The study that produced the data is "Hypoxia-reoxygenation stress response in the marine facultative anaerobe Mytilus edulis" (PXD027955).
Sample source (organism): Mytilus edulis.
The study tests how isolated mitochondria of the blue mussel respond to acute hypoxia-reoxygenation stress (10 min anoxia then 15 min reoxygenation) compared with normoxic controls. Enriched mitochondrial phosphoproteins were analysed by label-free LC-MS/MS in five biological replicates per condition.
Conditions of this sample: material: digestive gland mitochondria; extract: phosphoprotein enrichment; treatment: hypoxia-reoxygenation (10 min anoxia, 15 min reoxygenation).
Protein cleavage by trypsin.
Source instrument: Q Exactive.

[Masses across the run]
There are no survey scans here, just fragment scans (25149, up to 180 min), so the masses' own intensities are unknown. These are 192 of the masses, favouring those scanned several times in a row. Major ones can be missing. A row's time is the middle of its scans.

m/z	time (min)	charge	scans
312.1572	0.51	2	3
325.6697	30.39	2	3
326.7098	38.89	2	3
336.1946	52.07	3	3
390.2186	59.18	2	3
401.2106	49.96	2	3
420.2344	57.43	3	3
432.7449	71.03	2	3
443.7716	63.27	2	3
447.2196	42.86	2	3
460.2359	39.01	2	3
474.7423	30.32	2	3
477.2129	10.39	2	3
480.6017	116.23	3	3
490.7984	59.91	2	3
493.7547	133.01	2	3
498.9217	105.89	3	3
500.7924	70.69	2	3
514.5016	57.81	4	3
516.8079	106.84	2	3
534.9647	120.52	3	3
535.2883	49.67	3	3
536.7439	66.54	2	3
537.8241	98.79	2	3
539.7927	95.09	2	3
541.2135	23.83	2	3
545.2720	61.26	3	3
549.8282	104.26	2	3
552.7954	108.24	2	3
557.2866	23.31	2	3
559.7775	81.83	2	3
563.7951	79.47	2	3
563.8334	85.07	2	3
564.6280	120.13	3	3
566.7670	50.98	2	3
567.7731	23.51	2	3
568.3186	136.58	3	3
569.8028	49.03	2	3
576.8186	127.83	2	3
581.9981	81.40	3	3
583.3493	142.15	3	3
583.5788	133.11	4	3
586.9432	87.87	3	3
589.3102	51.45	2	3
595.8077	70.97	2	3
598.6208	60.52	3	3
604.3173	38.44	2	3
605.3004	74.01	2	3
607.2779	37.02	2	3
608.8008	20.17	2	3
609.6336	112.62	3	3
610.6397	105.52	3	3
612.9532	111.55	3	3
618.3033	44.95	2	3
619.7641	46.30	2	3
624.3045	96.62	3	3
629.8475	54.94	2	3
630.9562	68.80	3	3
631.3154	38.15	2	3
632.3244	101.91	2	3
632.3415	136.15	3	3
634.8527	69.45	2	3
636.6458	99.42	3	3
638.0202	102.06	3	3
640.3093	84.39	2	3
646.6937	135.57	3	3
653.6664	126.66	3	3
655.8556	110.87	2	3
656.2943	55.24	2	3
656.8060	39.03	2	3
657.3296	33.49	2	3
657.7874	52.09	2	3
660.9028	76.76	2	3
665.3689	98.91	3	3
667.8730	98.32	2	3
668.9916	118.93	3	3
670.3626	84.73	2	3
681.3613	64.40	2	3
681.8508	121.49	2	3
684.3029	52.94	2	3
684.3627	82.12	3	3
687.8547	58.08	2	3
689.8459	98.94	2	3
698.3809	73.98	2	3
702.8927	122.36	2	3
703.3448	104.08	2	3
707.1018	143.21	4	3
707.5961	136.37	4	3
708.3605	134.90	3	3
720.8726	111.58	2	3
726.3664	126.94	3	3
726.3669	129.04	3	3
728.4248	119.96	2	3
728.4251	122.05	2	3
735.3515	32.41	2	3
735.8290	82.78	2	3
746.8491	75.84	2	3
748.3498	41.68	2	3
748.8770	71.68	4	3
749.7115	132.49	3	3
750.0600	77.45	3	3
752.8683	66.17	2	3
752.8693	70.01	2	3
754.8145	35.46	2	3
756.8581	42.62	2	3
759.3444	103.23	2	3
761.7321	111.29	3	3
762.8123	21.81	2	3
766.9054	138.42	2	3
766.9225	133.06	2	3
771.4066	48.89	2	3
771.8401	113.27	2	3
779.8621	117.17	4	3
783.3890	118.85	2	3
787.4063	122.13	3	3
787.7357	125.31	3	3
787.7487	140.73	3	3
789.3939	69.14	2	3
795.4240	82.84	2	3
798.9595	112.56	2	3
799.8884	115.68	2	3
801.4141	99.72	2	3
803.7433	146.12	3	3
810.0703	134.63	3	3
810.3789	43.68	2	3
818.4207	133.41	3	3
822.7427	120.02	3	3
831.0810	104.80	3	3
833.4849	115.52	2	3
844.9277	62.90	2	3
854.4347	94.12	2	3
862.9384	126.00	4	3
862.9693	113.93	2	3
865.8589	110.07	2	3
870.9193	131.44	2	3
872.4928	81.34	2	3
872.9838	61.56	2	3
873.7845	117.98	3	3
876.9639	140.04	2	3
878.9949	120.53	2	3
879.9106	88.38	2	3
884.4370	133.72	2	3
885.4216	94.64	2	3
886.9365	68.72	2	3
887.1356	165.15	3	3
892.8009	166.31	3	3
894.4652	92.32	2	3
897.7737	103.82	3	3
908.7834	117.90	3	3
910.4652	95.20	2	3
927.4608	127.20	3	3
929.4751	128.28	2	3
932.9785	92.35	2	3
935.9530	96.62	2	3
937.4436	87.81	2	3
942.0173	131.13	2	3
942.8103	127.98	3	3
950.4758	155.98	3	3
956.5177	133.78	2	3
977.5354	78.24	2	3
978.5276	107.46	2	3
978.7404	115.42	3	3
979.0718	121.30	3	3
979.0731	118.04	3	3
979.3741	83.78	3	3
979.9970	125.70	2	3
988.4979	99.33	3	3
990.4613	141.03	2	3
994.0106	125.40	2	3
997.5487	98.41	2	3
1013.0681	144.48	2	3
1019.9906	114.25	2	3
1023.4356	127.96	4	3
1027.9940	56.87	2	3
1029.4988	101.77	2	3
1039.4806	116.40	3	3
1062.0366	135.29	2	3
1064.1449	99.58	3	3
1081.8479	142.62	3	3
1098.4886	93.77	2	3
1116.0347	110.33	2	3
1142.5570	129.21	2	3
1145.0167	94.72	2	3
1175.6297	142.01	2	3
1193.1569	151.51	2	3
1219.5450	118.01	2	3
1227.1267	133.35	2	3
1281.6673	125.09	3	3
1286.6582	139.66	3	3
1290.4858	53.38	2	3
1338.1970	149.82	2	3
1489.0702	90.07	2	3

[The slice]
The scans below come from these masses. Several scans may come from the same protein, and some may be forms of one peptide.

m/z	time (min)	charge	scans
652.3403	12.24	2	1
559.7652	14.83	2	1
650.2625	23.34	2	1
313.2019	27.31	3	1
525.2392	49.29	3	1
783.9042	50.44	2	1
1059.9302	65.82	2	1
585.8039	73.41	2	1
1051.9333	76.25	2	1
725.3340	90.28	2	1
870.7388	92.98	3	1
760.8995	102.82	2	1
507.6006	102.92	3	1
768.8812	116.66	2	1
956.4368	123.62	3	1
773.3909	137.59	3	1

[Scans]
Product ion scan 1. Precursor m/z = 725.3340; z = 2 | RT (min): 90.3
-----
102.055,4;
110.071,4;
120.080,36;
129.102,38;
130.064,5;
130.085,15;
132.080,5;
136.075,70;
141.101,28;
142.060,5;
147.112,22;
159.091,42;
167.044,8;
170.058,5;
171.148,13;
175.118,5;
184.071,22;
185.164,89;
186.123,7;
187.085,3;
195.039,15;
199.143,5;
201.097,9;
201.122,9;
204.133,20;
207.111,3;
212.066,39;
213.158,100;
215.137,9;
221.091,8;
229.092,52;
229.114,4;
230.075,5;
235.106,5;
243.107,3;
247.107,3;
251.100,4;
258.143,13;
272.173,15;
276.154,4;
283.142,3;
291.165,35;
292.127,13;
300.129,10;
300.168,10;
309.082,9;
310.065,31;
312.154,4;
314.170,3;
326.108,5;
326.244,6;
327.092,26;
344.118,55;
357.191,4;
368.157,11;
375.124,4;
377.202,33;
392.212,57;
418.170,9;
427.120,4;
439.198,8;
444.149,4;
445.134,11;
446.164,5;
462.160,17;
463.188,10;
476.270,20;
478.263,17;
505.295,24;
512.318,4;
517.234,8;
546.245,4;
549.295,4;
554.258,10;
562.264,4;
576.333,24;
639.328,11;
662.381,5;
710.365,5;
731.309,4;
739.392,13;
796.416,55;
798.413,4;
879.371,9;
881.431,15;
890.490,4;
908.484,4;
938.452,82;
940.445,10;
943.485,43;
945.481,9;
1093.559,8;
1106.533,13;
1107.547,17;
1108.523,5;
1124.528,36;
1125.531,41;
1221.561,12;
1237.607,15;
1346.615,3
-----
Top candidate: NNDYFGYALTSGK [0.99]
Peak labels: y1 = 147.112; y2 = 204.133; y3 = 291.165; y4 = 392.212; y5 = 505.295; y6 = 576.333; y7 = 739.392; y8 = 796.416; y9 = 943.485; y11 = 1221.561; b2 = 229.092; b3 = 344.118; y1-H2O = 129.102; y1-NH3 = 130.085; y2-H2O = 186.123; b2-NH3 = 212.066; b3-H2O = 326.108; b3-NH3 = 327.092; a2 = 201.097; int(GYA) = 292.127; int(YFG) = 368.157; int(FGYA) = 439.198; Imm-F = 120.080; Imm-Y = 136.075
Probably mixed in: LVIWGGNAYVTEK (2+, m/z 725.39): b2 = 213.158; y2 = 276.154; b3 = 326.244; y3 = 377.202; y4 = 476.270; b4 = 512.318; y5 = 639.328; y6 = 710.365; y8 = 881.431; y9 = 938.452; y10 = 1124.528; y11 = 1237.607

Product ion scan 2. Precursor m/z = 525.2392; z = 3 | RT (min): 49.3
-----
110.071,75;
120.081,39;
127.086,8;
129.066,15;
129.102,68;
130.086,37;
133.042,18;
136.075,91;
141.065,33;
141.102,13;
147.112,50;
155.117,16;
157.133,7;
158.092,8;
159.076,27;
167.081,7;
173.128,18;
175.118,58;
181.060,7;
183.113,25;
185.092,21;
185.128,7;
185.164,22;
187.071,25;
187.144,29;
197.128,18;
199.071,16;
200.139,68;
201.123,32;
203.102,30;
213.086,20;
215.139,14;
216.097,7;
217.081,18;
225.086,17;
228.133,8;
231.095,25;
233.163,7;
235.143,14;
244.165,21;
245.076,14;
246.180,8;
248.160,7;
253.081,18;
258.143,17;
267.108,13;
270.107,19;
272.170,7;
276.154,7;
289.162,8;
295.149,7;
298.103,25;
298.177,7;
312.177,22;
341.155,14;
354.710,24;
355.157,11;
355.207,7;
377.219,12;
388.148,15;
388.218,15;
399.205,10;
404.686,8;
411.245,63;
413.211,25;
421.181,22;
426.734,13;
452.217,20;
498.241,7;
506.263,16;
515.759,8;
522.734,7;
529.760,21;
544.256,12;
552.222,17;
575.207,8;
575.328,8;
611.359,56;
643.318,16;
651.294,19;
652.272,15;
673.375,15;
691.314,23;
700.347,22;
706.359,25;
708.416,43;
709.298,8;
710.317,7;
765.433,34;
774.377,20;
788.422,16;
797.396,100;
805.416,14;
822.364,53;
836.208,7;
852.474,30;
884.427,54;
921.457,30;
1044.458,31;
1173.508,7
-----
Top candidate: ADLTEC(+57.02)SPGHEMVK [0.99]
Peak labels: y1 = 147.112; y2 = 246.180; y3 = 377.219; y4 = 506.263; y5 = 643.318; y6 = 700.347; y7 = 797.396; y7^2+ = 399.205; y8 = 884.427; y9 = 1044.458; y9^2+ = 522.734; y10 = 1173.508; b2 = 187.071; y1-H2O = 129.102; y1-NH3 = 130.086; a2 = 159.076; int(PGHE) = 421.181; int(PGHEM) = 552.222; int(PGHEMV) = 651.294; Imm-H = 110.071; Imm-C(cam) = 133.042

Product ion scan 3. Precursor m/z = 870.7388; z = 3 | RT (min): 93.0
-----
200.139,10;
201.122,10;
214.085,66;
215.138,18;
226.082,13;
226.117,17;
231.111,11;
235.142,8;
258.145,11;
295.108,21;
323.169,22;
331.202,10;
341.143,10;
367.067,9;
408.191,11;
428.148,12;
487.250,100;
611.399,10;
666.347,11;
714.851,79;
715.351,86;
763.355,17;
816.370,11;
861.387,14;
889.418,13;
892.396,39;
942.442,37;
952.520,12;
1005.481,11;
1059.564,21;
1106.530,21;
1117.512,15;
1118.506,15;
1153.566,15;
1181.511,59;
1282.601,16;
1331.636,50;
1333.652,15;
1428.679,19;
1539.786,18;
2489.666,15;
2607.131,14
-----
Top candidate: FM(+15.99)LDDSKDAAAPPQTLEFEPNEK isolated at M+1 [0.90]
Peak labels: y4 = 487.250; y6 = 763.355; y7 = 892.396; y8 = 1005.481; y9 = 1106.530; y11 = 1331.636; y12 = 1428.679; y12^2+ = 714.851; b2 = 295.108; b3 = 408.191; b11 = 1181.511; y2-H2O = 258.145; b2-CH4SO = 231.111; b11-CH4SO = 1117.512; int(TL) = 215.138; int(PQ) = 226.117; int(PPQ) = 323.169; int(EPN) = 341.143; y12^2+ iso1 = 715.351; b11-CH4SO iso1 = 1118.506

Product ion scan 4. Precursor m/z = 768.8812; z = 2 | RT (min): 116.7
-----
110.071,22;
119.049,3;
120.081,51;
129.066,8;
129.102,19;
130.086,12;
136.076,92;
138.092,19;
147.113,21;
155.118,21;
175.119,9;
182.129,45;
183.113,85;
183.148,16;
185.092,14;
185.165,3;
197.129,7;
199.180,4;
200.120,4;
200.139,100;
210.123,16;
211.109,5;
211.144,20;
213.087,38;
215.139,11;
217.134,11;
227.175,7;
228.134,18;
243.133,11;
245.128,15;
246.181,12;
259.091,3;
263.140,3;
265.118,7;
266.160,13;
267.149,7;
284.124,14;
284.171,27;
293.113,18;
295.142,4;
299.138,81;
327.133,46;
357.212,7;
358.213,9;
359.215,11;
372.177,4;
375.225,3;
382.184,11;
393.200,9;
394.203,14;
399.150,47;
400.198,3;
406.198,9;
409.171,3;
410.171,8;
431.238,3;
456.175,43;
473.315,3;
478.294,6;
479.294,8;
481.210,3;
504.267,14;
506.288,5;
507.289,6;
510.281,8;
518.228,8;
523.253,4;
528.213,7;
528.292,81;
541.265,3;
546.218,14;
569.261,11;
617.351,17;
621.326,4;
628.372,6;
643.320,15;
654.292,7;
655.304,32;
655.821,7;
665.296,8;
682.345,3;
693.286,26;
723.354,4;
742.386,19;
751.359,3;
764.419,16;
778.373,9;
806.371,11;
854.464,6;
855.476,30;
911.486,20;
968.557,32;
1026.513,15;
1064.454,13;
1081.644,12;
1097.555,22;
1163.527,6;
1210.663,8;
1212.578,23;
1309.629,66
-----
Top candidate: QVPDADFFIEEVK [0.99]
Peak labels: y1 = 147.113; y2 = 246.181; y3 = 375.225; y4 = 504.267; y5 = 617.351; y6 = 764.419; y7 = 911.486; y8 = 1026.513; y9 = 1097.555; y10 = 1212.578; y11 = 1309.629; b2 = 228.134; y1-H2O = 129.102; y1-NH3 = 130.086; y3-H2O = 357.212; b2-H2O = 210.123; b2-NH3 = 211.109; a2 = 200.139; int(PDA) = 284.124; int(IEE) = 372.177; int(PDAD) = 399.150; int(DFF) = 410.171; int(ADFF) = 481.210; int(DFFI) = 523.253; int(PDADF) = 546.218; int(PDADFF) = 693.286; Imm-F = 120.081
Probably mixed in: YYEIILVDPFHK (2+, m/z 768.91): y2 = 284.171; b2 = 327.133; y3 = 431.238; b3 = 456.175; y4 = 528.292; b4 = 569.261; y5 = 643.320; b5 = 682.345; y6 = 742.386; y7 = 855.476; y8 = 968.557; y9 = 1081.644

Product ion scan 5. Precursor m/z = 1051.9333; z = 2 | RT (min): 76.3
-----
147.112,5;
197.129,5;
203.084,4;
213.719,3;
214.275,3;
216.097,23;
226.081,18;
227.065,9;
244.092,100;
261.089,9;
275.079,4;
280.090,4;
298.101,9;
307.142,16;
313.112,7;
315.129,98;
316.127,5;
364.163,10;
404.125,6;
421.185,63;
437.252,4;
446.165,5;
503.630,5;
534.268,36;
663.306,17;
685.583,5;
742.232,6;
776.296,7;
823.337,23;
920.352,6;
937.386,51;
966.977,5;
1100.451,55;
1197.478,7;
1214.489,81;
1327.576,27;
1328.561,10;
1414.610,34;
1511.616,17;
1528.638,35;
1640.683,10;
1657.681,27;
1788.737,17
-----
Top candidate: NEAMENSLNYNC(+57.02)ELGGC(+57.02)K [0.99]
Peak labels: y1 = 147.112; y2 = 307.142; y3 = 364.163; y4 = 421.185; y5 = 534.268; y6 = 663.306; y7 = 823.337; y8 = 937.386; y9 = 1100.451; y10 = 1214.489; y11 = 1327.576; y12 = 1414.610; y13 = 1528.638; y14 = 1657.681; y15 = 1788.737; b2 = 244.092; b3 = 315.129; b4 = 446.165; b7 = 776.296; y8-NH3 = 920.352; y10-NH3 = 1197.478; y13-NH3 = 1511.616; y14-NH3 = 1640.683; b2-H2O = 226.081; b2-NH3 = 227.065; b3-NH3 = 298.101; a2 = 216.097; int(AM) = 203.084; int(ME) = 261.089; int(NC(+57.02)) = 275.079; int(NC(+57.02)E) = 404.125

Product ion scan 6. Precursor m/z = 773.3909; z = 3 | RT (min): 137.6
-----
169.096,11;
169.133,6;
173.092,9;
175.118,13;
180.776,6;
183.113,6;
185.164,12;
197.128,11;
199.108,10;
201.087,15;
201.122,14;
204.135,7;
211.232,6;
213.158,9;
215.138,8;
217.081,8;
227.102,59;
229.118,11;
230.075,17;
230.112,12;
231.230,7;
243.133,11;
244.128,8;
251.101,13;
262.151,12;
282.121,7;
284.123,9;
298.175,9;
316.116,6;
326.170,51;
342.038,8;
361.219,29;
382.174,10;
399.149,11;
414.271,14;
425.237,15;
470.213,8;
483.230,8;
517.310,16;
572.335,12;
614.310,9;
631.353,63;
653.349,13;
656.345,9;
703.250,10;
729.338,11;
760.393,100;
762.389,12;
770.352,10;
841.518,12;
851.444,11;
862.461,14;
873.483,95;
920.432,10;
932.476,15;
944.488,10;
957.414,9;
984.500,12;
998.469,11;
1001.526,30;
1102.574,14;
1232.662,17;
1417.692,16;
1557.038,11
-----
Top candidate: EAYPEVVIDAETQLENGVVSR [0.99]
Peak labels: y1 = 175.118; y2 = 262.151; y3 = 361.219; y5 = 517.310; y6 = 631.353; y7 = 760.393; y8 = 873.483; y9 = 1001.526; y10 = 1102.574; y13 = 1417.692; b2 = 201.087; y9-NH3 = 984.500; b9-H2O = 998.469; a2 = 173.092; int(VI-CO) = 185.164; int(PE-CO) = 199.108; int(EV-CO) = 201.122; int(VI) = 213.158; int(LE-CO) = 215.138; int(PE) = 227.102; int(EV) = 229.118; int(TQ) = 230.112; int(LE) = 243.133; int(DAE) = 316.116; int(PEV) = 326.170; int(PEVV) = 425.237; int(PEVVID) = 653.349

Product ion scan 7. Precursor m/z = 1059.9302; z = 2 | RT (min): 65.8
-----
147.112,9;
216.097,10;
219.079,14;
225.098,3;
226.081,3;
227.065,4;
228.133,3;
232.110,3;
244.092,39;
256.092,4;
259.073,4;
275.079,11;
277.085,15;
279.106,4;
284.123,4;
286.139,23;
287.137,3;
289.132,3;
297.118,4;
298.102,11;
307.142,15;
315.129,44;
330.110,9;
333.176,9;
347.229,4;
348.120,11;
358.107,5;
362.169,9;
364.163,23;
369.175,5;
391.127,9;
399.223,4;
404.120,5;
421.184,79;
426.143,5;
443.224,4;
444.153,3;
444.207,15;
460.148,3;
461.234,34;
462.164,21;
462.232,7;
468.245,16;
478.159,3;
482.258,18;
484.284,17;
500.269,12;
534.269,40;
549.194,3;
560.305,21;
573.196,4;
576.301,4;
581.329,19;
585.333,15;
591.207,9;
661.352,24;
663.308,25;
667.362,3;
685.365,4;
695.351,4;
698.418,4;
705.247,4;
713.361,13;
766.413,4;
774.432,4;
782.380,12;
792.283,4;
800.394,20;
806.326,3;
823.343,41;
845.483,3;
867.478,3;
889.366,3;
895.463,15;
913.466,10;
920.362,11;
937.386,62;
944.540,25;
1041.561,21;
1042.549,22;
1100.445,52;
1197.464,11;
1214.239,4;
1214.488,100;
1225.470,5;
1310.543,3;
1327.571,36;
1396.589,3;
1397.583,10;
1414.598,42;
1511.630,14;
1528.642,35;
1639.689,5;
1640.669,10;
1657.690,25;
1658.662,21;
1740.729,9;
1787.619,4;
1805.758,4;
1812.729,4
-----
Against scan 5, this peptide measures about 15.99 Da heavier. The peaks in common include scan 5's y7, y8, y9, y10, y11, y12, y13 and y14. Moved by the same mass: scan 5's b4 to 462.164, b7 to 792.283.
Top candidate: NEAM(+15.99)ENSLNYNC(+57.02)ELGGC(+57.02)K [0.99]
Peak labels: y1 = 147.112; y2 = 307.142; y3 = 364.163; y4 = 421.184; y5 = 534.269; y6 = 663.308; y7 = 823.343; y8 = 937.386; y9 = 1100.445; y10 = 1214.488; y11 = 1327.571; y12 = 1414.598; y13 = 1528.642; y14 = 1657.690; b2 = 244.092; b3 = 315.129; b4 = 462.164; b5 = 591.207; b6 = 705.247; b7 = 792.283; y2-H2O = 289.132; y8-NH3 = 920.362; y10-NH3 = 1197.464; y11-NH3 = 1310.543; y12-H2O = 1396.589; y12-NH3 = 1397.583; y13-NH3 = 1511.630; y14-H2O = 1639.689; y14-NH3 = 1640.669; y15-CH4SO = 1740.729; b2-H2O = 226.081; b2-NH3 = 227.065; b3-H2O = 297.118; b3-NH3 = 298.102; b4-H2O = 444.153; b5-H2O = 573.196; a2 = 216.097; a3 = 287.137; int(AM(+15.99)) = 219.079; int(LN) = 228.133; int(M(+15.99)E-H2O) = 259.073; int(NC(+57.02)) = 275.079; int(M(+15.99)E) = 277.085; int(EAM(+15.99)-H2O) = 330.110; int(EAM(+15.99)) = 348.120; int(M(+15.99)EN) = 391.127; int(NC(+57.02)E) = 404.120; int(ENSL) = 444.207; int(M(+15.99)ENS) = 478.159

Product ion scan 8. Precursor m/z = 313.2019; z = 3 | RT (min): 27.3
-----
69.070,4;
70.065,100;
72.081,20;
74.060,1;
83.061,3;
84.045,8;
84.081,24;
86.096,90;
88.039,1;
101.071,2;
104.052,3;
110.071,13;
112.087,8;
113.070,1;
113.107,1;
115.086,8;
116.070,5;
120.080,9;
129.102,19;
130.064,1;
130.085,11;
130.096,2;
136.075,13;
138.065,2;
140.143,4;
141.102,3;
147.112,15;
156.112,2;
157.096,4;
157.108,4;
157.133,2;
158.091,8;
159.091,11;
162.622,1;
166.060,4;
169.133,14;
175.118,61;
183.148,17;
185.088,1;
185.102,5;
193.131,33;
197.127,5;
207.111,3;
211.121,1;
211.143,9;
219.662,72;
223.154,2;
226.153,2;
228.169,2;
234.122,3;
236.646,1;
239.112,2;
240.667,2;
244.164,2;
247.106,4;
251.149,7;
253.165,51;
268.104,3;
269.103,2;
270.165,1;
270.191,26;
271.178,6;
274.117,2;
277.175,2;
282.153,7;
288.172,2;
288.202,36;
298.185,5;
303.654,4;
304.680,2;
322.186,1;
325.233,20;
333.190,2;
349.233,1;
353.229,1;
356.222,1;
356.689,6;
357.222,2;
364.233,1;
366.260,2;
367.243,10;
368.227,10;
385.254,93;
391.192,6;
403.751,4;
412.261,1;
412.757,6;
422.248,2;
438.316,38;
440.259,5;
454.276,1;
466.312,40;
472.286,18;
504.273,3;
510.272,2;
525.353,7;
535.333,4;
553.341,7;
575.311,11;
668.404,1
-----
Top candidate: IRPVSPIR [0.99]
Peak labels: y1 = 175.118; y2 = 288.202; y3 = 385.254; y3^2+ = 193.131; y4 = 472.286; y4^2+ = 236.646; y6 = 668.404; y7^2+ = 412.757; b2 = 270.191; b3 = 367.243; b4 = 466.312; b5 = 553.341; b5^2+ = 277.175; y1-H2O = 157.108; y1-NH3 = 158.091; y2-NH3 = 271.178; y3-NH3 = 368.227; y4-H2O = 454.276; y7-H2O^2+ = 403.751; b2-NH3 = 253.165; b3-H2O = 349.233; b5-H2O = 535.333; a4 = 438.316; int(PV-CO) = 169.133; int(PI-CO) = 183.148; int(PV) = 197.127; int(PI) = 211.143; int(RPV) = 353.229; int(RPVS) = 440.259; Imm-P = 70.065; Imm-V = 72.081; Imm-L/I = 86.096; Imm-R-NH3 = 112.087

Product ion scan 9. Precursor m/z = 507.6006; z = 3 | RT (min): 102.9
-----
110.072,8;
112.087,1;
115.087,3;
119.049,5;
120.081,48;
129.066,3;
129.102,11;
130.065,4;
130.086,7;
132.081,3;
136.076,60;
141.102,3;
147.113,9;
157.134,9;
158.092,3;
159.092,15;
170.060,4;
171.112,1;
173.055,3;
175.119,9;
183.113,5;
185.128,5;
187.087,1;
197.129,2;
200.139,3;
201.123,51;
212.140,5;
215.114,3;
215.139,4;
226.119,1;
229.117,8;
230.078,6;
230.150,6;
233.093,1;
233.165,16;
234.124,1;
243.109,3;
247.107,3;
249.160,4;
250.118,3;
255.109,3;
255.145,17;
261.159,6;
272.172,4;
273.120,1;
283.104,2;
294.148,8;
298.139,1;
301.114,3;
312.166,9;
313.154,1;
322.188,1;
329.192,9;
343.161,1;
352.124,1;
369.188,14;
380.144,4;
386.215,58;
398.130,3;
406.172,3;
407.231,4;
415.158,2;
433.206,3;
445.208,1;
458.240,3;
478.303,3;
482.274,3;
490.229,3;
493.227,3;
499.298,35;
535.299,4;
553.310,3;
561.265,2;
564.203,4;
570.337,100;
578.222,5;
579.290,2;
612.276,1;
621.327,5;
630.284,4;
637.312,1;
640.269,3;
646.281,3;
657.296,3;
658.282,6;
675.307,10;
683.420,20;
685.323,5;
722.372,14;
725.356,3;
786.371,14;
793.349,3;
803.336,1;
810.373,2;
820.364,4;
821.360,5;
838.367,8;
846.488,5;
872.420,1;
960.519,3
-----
Top candidate: FLGDGANYIALGGPR [0.99]
Peak labels: y1 = 175.119; y2 = 272.172; y3 = 329.192; y4 = 386.215; y5 = 499.298; y6 = 570.337; y7 = 683.420; y8 = 846.488; y9 = 960.519; b2 = 261.159; b4 = 433.206; b5 = 490.229; b6 = 561.265; b7 = 675.307; b8 = 838.367; y1-NH3 = 158.092; y2-NH3 = 255.145; y3-NH3 = 312.166; y4-NH3 = 369.188; y5-NH3 = 482.274; y6-NH3 = 553.310; b7-H2O = 657.296; b7-NH3 = 658.282; b8-H2O = 820.364; a2 = 233.165; a8 = 810.373; int(GA) = 129.066; int(IA-CO) = 157.134; int(LG) = 171.112; int(GD) = 173.055; int(IA) = 185.128; int(GDG) = 230.078; int(GAN) = 243.109; int(GDGA) = 301.114; int(LGDG) = 343.161; int(GANY) = 406.172; Imm-R-NH3 = 112.087; Imm-F = 120.081; Imm-Y = 136.076

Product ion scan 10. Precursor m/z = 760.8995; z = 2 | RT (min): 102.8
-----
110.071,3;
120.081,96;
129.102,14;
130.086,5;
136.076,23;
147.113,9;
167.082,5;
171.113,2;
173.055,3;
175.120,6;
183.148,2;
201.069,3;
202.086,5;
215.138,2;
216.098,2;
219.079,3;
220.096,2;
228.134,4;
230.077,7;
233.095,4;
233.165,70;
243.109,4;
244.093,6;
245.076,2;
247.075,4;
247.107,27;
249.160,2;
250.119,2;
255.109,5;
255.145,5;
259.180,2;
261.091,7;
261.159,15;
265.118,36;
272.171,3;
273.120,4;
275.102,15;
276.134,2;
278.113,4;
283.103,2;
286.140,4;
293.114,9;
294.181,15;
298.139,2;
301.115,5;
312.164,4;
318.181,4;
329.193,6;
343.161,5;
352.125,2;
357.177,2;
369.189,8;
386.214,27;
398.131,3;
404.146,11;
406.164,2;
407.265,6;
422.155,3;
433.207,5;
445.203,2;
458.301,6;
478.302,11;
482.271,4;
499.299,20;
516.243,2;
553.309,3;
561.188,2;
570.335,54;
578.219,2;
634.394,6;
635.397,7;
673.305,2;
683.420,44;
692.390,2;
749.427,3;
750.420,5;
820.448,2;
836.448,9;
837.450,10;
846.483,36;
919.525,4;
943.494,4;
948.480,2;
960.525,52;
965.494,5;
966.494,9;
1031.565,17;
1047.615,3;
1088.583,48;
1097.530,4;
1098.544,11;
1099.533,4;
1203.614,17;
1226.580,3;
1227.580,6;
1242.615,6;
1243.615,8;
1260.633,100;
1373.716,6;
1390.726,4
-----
Same neutral mass as scan 9, at another charge and at about the same time. Recurring here: scan 9's y2, y3, y4, y5, y6, y7, y8 and y9.
Top candidate: FLGDGANYIALGGPR [0.99]
Peak labels: y1 = 175.120; y2 = 272.171; y3 = 329.193; y4 = 386.214; y5 = 499.299; y6 = 570.335; y7 = 683.420; y8 = 846.483; y9 = 960.525; y10 = 1031.565; y11 = 1088.583; y12 = 1203.614; y13 = 1260.633; y14 = 1373.716; b2 = 261.159; b3 = 318.181; b4 = 433.207; y2-NH3 = 255.145; y3-NH3 = 312.164; y4-NH3 = 369.189; y5-NH3 = 482.271; y6-NH3 = 553.309; y9-NH3 = 943.494; y13-H2O = 1242.615; y13-NH3 = 1243.615; a2 = 233.165; int(LG) = 171.113; int(GD) = 173.055; int(LGG) = 228.134; int(GDG) = 230.077; int(GAN) = 243.109; int(DGA) = 244.093; int(NY-CO) = 250.119; int(NY) = 278.113; int(LGD) = 286.140; int(GDGA) = 301.115; int(LGDG) = 343.161; Imm-F = 120.081; Imm-Y = 136.076
Probably mixed in: EYEMESDGVALFK (2+, m/z 759.34): y1 = 147.113; b2 = 293.114; y2 = 294.181; y3 = 407.265; b3 = 422.155; y4 = 478.302; y6 = 634.394; y8 = 836.448; y9 = 965.494

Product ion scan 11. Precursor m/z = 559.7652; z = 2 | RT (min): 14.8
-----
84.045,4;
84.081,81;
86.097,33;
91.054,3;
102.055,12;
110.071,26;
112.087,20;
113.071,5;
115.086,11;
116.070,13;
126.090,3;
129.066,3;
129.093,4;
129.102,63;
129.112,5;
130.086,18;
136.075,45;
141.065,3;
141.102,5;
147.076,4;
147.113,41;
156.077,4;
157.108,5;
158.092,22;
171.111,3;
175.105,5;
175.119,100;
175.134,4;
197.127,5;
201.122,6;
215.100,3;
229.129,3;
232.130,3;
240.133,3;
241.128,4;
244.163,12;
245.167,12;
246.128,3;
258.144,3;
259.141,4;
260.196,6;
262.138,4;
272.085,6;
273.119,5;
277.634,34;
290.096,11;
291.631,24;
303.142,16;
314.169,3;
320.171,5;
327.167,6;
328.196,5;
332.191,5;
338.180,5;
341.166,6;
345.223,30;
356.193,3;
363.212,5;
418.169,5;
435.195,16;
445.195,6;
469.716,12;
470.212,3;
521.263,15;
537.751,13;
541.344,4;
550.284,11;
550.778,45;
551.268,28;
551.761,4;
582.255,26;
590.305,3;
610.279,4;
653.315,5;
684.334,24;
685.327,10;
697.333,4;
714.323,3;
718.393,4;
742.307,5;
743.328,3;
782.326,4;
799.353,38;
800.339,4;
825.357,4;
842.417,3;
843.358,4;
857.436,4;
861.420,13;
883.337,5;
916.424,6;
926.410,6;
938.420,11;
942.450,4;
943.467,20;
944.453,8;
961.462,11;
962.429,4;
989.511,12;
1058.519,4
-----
Top candidate: YRDYGSTTR [0.99]
Peak labels: y1 = 175.119; y5 = 521.263; y6 = 684.334; y7 = 799.353; b2 = 320.171; b3 = 435.195; b6 = 742.307; b7 = 843.358; y1-H2O = 157.108; y1-NH3 = 158.092; y2-NH3 = 259.141; y7-NH3 = 782.326; y8-NH3 = 938.420; y8-NH3^2+ = 469.716; b2-NH3 = 303.142; b3-NH3 = 418.169; b7-H2O = 825.357; Imm-R-NH3 = 112.087; Imm-R = 129.112; Imm-Y = 136.075

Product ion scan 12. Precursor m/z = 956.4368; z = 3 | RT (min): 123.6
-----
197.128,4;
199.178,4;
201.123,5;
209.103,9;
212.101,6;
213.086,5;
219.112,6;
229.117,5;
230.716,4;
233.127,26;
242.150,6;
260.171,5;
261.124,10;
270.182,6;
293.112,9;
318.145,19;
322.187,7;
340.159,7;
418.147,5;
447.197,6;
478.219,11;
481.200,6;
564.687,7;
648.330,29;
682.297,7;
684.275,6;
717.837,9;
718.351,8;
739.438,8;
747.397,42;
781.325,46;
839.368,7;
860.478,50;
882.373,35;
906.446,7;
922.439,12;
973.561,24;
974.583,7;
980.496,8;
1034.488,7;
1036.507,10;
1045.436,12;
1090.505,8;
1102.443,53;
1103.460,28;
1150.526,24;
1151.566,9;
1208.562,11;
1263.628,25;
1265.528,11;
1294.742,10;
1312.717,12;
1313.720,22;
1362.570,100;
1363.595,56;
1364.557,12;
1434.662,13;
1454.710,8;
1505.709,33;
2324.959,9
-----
Top candidate: ADLQELHDLDLNGAPYGYTPFC(+57.02)SDR [0.90]
Peak labels: y5 = 684.275; y6 = 781.325; y7 = 882.373; y8 = 1045.436; y9 = 1102.443; y10 = 1265.528; y11 = 1362.570; b8 = 922.439; b10 = 1150.526; b11 = 1263.628; b13 = 1434.662; b13^2+ = 717.837; b14 = 1505.709; int(PYG) = 318.145; int(NGAP) = 340.159; int(HDLD) = 481.200

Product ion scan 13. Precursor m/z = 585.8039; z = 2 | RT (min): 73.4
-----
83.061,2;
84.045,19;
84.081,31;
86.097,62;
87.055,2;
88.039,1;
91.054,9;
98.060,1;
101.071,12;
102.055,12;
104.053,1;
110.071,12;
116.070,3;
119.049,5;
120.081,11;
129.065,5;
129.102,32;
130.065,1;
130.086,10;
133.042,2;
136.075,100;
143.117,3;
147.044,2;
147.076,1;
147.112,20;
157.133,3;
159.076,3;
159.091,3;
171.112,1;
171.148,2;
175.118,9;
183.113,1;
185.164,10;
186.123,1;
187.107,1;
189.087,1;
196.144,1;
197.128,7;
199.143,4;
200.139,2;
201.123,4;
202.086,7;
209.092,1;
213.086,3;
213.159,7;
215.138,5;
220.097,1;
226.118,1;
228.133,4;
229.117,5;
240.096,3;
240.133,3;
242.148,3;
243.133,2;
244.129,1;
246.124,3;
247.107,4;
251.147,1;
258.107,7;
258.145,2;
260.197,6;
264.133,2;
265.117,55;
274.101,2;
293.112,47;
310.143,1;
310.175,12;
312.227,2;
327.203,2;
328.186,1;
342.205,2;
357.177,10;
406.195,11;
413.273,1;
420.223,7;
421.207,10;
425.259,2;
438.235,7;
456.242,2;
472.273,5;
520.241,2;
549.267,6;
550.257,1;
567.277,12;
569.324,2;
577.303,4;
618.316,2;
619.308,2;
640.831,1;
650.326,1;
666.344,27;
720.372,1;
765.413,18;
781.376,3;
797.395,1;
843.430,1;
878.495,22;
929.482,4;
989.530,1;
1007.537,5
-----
Top candidate: YELVVEQYK [0.99]
Peak labels: y1 = 147.112; y2 = 310.175; y3 = 438.235; y4 = 567.277; y5 = 666.344; y6 = 765.413; y7 = 878.495; y8 = 1007.537; b2 = 293.112; b3 = 406.195; y1-H2O = 129.102; y1-NH3 = 130.086; y3-H2O = 420.223; y3-NH3 = 421.207; y4-H2O = 549.267; y8-H2O = 989.530; a2 = 265.117; int(VV-CO) = 171.148; int(LV-CO) = 185.164; int(VV) = 199.143; int(VE-CO) = 201.123; int(LV) = 213.159; int(EL-CO) = 215.138; int(VE) = 229.117; int(EQ-H2O) = 240.096; int(EL) = 243.133; int(EQ) = 258.107; int(LVV) = 312.227; int(VVE) = 328.186; int(VEQ) = 357.177; int(VVEQ) = 456.242; int(VEQY) = 520.241; Imm-E-H2O = 84.045; Imm-K-NH3 = 84.081; Imm-L/I = 86.097; Imm-Q = 101.071; Imm-E = 102.055; Imm-Y = 136.075

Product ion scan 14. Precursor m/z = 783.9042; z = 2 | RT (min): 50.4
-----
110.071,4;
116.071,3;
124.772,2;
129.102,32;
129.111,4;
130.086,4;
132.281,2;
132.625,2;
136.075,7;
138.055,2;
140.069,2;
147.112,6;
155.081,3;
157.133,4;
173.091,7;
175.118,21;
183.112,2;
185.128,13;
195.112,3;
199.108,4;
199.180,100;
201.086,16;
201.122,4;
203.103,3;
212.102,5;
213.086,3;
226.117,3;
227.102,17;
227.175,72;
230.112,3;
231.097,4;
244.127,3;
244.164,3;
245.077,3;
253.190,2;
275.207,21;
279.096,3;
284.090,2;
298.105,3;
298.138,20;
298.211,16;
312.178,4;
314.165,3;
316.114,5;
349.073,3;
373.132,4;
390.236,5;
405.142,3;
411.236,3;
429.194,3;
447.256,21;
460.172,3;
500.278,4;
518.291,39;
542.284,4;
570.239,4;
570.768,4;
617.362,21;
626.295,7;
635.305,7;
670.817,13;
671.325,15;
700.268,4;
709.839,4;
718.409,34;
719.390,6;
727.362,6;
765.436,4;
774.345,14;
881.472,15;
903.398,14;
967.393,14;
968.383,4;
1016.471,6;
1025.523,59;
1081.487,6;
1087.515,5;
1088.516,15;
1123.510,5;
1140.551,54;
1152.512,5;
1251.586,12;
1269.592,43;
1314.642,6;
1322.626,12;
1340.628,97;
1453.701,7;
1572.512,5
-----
Top candidate: ILAEDGSYTVAGDKK [0.99]
Peak labels: y1 = 147.112; y2 = 275.207; y3 = 390.236; y4 = 447.256; y5 = 518.291; y6 = 617.362; y7 = 718.409; y8 = 881.472; y10 = 1025.523; y11 = 1140.551; y12 = 1269.592; y12^2+ = 635.305; y13 = 1340.628; y13^2+ = 670.817; y14 = 1453.701; y14^2+ = 727.362; b2 = 227.175; b3 = 298.211; b5 = 542.284; y1-H2O = 129.102; y1-NH3 = 130.086; y5-H2O = 500.278; y12-H2O = 1251.586; y12-H2O^2+ = 626.295; y13-H2O = 1322.626; a2 = 199.180; int(LA-CO) = 157.133; int(AE-CO) = 173.091; int(TV-H2O) = 183.112; int(LA) = 185.128; int(AE) = 201.086; int(TV) = 201.122; int(DK) = 244.127; int(ED) = 245.077; int(AED-H2O) = 298.105; int(AED) = 316.114; int(AEDG) = 373.132; int(LAED) = 429.194; Imm-Y = 136.075

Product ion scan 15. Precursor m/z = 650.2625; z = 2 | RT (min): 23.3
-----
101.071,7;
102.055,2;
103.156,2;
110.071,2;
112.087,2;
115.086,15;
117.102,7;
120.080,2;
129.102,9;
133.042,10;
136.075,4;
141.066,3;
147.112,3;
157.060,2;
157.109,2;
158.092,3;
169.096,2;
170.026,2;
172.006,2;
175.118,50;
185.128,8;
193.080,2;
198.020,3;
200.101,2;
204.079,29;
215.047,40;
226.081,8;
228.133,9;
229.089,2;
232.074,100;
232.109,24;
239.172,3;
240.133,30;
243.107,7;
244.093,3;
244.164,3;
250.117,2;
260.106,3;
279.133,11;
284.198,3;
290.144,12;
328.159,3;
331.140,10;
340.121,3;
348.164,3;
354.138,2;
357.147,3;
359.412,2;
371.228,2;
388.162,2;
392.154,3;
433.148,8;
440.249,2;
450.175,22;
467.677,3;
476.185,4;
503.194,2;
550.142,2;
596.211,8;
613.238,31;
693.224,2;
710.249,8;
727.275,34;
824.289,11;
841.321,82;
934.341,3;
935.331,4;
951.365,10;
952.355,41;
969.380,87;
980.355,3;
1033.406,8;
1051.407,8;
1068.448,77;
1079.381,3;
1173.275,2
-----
Top candidate: AC(+57.02)VQNNYC(+57.02)DR [0.99]
Peak labels: y1 = 175.118; y2 = 290.144; y3 = 450.175; y4 = 613.238; y5 = 727.275; y6 = 841.321; y7 = 969.380; y8 = 1068.448; b2 = 232.074; b3 = 331.140; y1-H2O = 157.109; y1-NH3 = 158.092; y3-NH3 = 433.148; y4-NH3 = 596.211; y5-NH3 = 710.249; y6-NH3 = 824.289; y7-H2O = 951.365; y7-NH3 = 952.355; y7-H2O^2+ = 476.185; a2 = 204.079; int(VQ) = 228.133; int(C(+57.02)V-CO) = 232.109; int(QN) = 243.107; int(C(+57.02)V) = 260.106; int(QNN) = 357.147; int(C(+57.02)VQ) = 388.162; int(NNY) = 392.154; Imm-Q = 101.071; Imm-R-NH3 = 112.087; Imm-C(cam) = 133.042; Imm-Y = 136.075

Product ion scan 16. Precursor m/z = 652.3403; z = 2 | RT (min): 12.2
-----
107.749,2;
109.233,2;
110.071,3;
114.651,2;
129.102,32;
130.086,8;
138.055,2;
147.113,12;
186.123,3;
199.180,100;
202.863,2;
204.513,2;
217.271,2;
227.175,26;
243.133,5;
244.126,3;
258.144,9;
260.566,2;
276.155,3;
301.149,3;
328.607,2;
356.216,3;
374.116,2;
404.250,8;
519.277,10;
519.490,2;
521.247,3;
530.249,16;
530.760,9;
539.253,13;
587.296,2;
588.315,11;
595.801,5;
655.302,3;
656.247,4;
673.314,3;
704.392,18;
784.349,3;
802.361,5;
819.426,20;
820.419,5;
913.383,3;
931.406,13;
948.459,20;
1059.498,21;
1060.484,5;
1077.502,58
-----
Top candidate: LIEEN(+0.98)GKDKEK [0.99]
Peak labels: y1 = 147.113; y2 = 276.155; y3 = 404.250; y4 = 519.277; y6 = 704.392; y7 = 819.426; y8 = 948.459; y9 = 1077.502; y9^2+ = 539.253; y10^2+ = 595.801; b2 = 227.175; b3 = 356.216; y1-H2O = 129.102; y1-NH3 = 130.086; y2-H2O = 258.144; y9-H2O = 1059.498; y9-NH3 = 1060.484; y9-H2O^2+ = 530.249; a2 = 199.180; int(GK) = 186.123; int(IE) = 243.133; int(KD) = 244.126; int(N(+0.98)GK) = 301.149; int(EEN(+0.98)) = 374.116

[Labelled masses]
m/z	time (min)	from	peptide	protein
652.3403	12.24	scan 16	LIEEN(+0.98)GKDKEK	Uncharacterized protein (A0A8S3PP26)
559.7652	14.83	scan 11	YRDYGSTTR	Uncharacterized protein (A0A8S3Q620)
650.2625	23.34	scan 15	AC(+57.02)VQNNYC(+57.02)DR	Uncharacterized protein (A0A8S3Q620)
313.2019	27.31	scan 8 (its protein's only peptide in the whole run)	IRPVSPIR	Uncharacterized protein (A0A8S3V8T9) (rests on one peptide)
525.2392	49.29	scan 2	ADLTEC(+57.02)SPGHEMVK	Uncharacterized protein (A0A8S3Q620)
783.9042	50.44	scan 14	ILAEDGSYTVAGDKK	Uncharacterized protein (A0A8S3PP26)
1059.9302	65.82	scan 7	NEAM(+15.99)ENSLNYNC(+57.02)ELGGC(+57.02)K	Uncharacterized protein (A0A8S3PP26)
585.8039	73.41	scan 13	YELVVEQYK	Uncharacterized protein (A0A8S3Q620)
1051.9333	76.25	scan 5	NEAMENSLNYNC(+57.02)ELGGC(+57.02)K	Uncharacterized protein (A0A8S3PP26)
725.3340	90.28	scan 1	NNDYFGYALTSGK	Uncharacterized protein (A0A8S3PP26)
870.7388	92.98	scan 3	FM(+15.99)LDDSKDAAAPPQTLEFEPNEK isolated at M+1	Uncharacterized protein (A0A8S3Q620)
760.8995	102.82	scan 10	FLGDGANYIALGGPR	Uncharacterized protein (A0A8S3PP26)
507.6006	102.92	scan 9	FLGDGANYIALGGPR	Uncharacterized protein (A0A8S3PP26)
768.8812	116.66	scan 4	QVPDADFFIEEVK	Uncharacterized protein (A0A8S3PP26)
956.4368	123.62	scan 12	ADLQELHDLDLNGAPYGYTPFC(+57.02)SDR	HUGT (A0A8S3QZG6)
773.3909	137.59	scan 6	EAYPEVVIDAETQLENGVVSR	Uncharacterized protein (A0A8S3Q620)

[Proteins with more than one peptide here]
- Scans 1, 4, 5, 7, 9, 10, 14 and 16: 6 peptides of Uncharacterized protein (MEDL_39, A0A8S3PP26). These scans cover residues 65-92, 362-376, 440-452, 716-733 and 853-863 of its 898 residues.
- Scans 2, 3, 6, 11, 13 and 15: 6 peptides of Uncharacterized protein (MEDL_5060, A0A8S3Q620). These scans cover residues 18-31, 73-81, 100-109, 290-298, 349-369 and 403-425 of its 482 residues.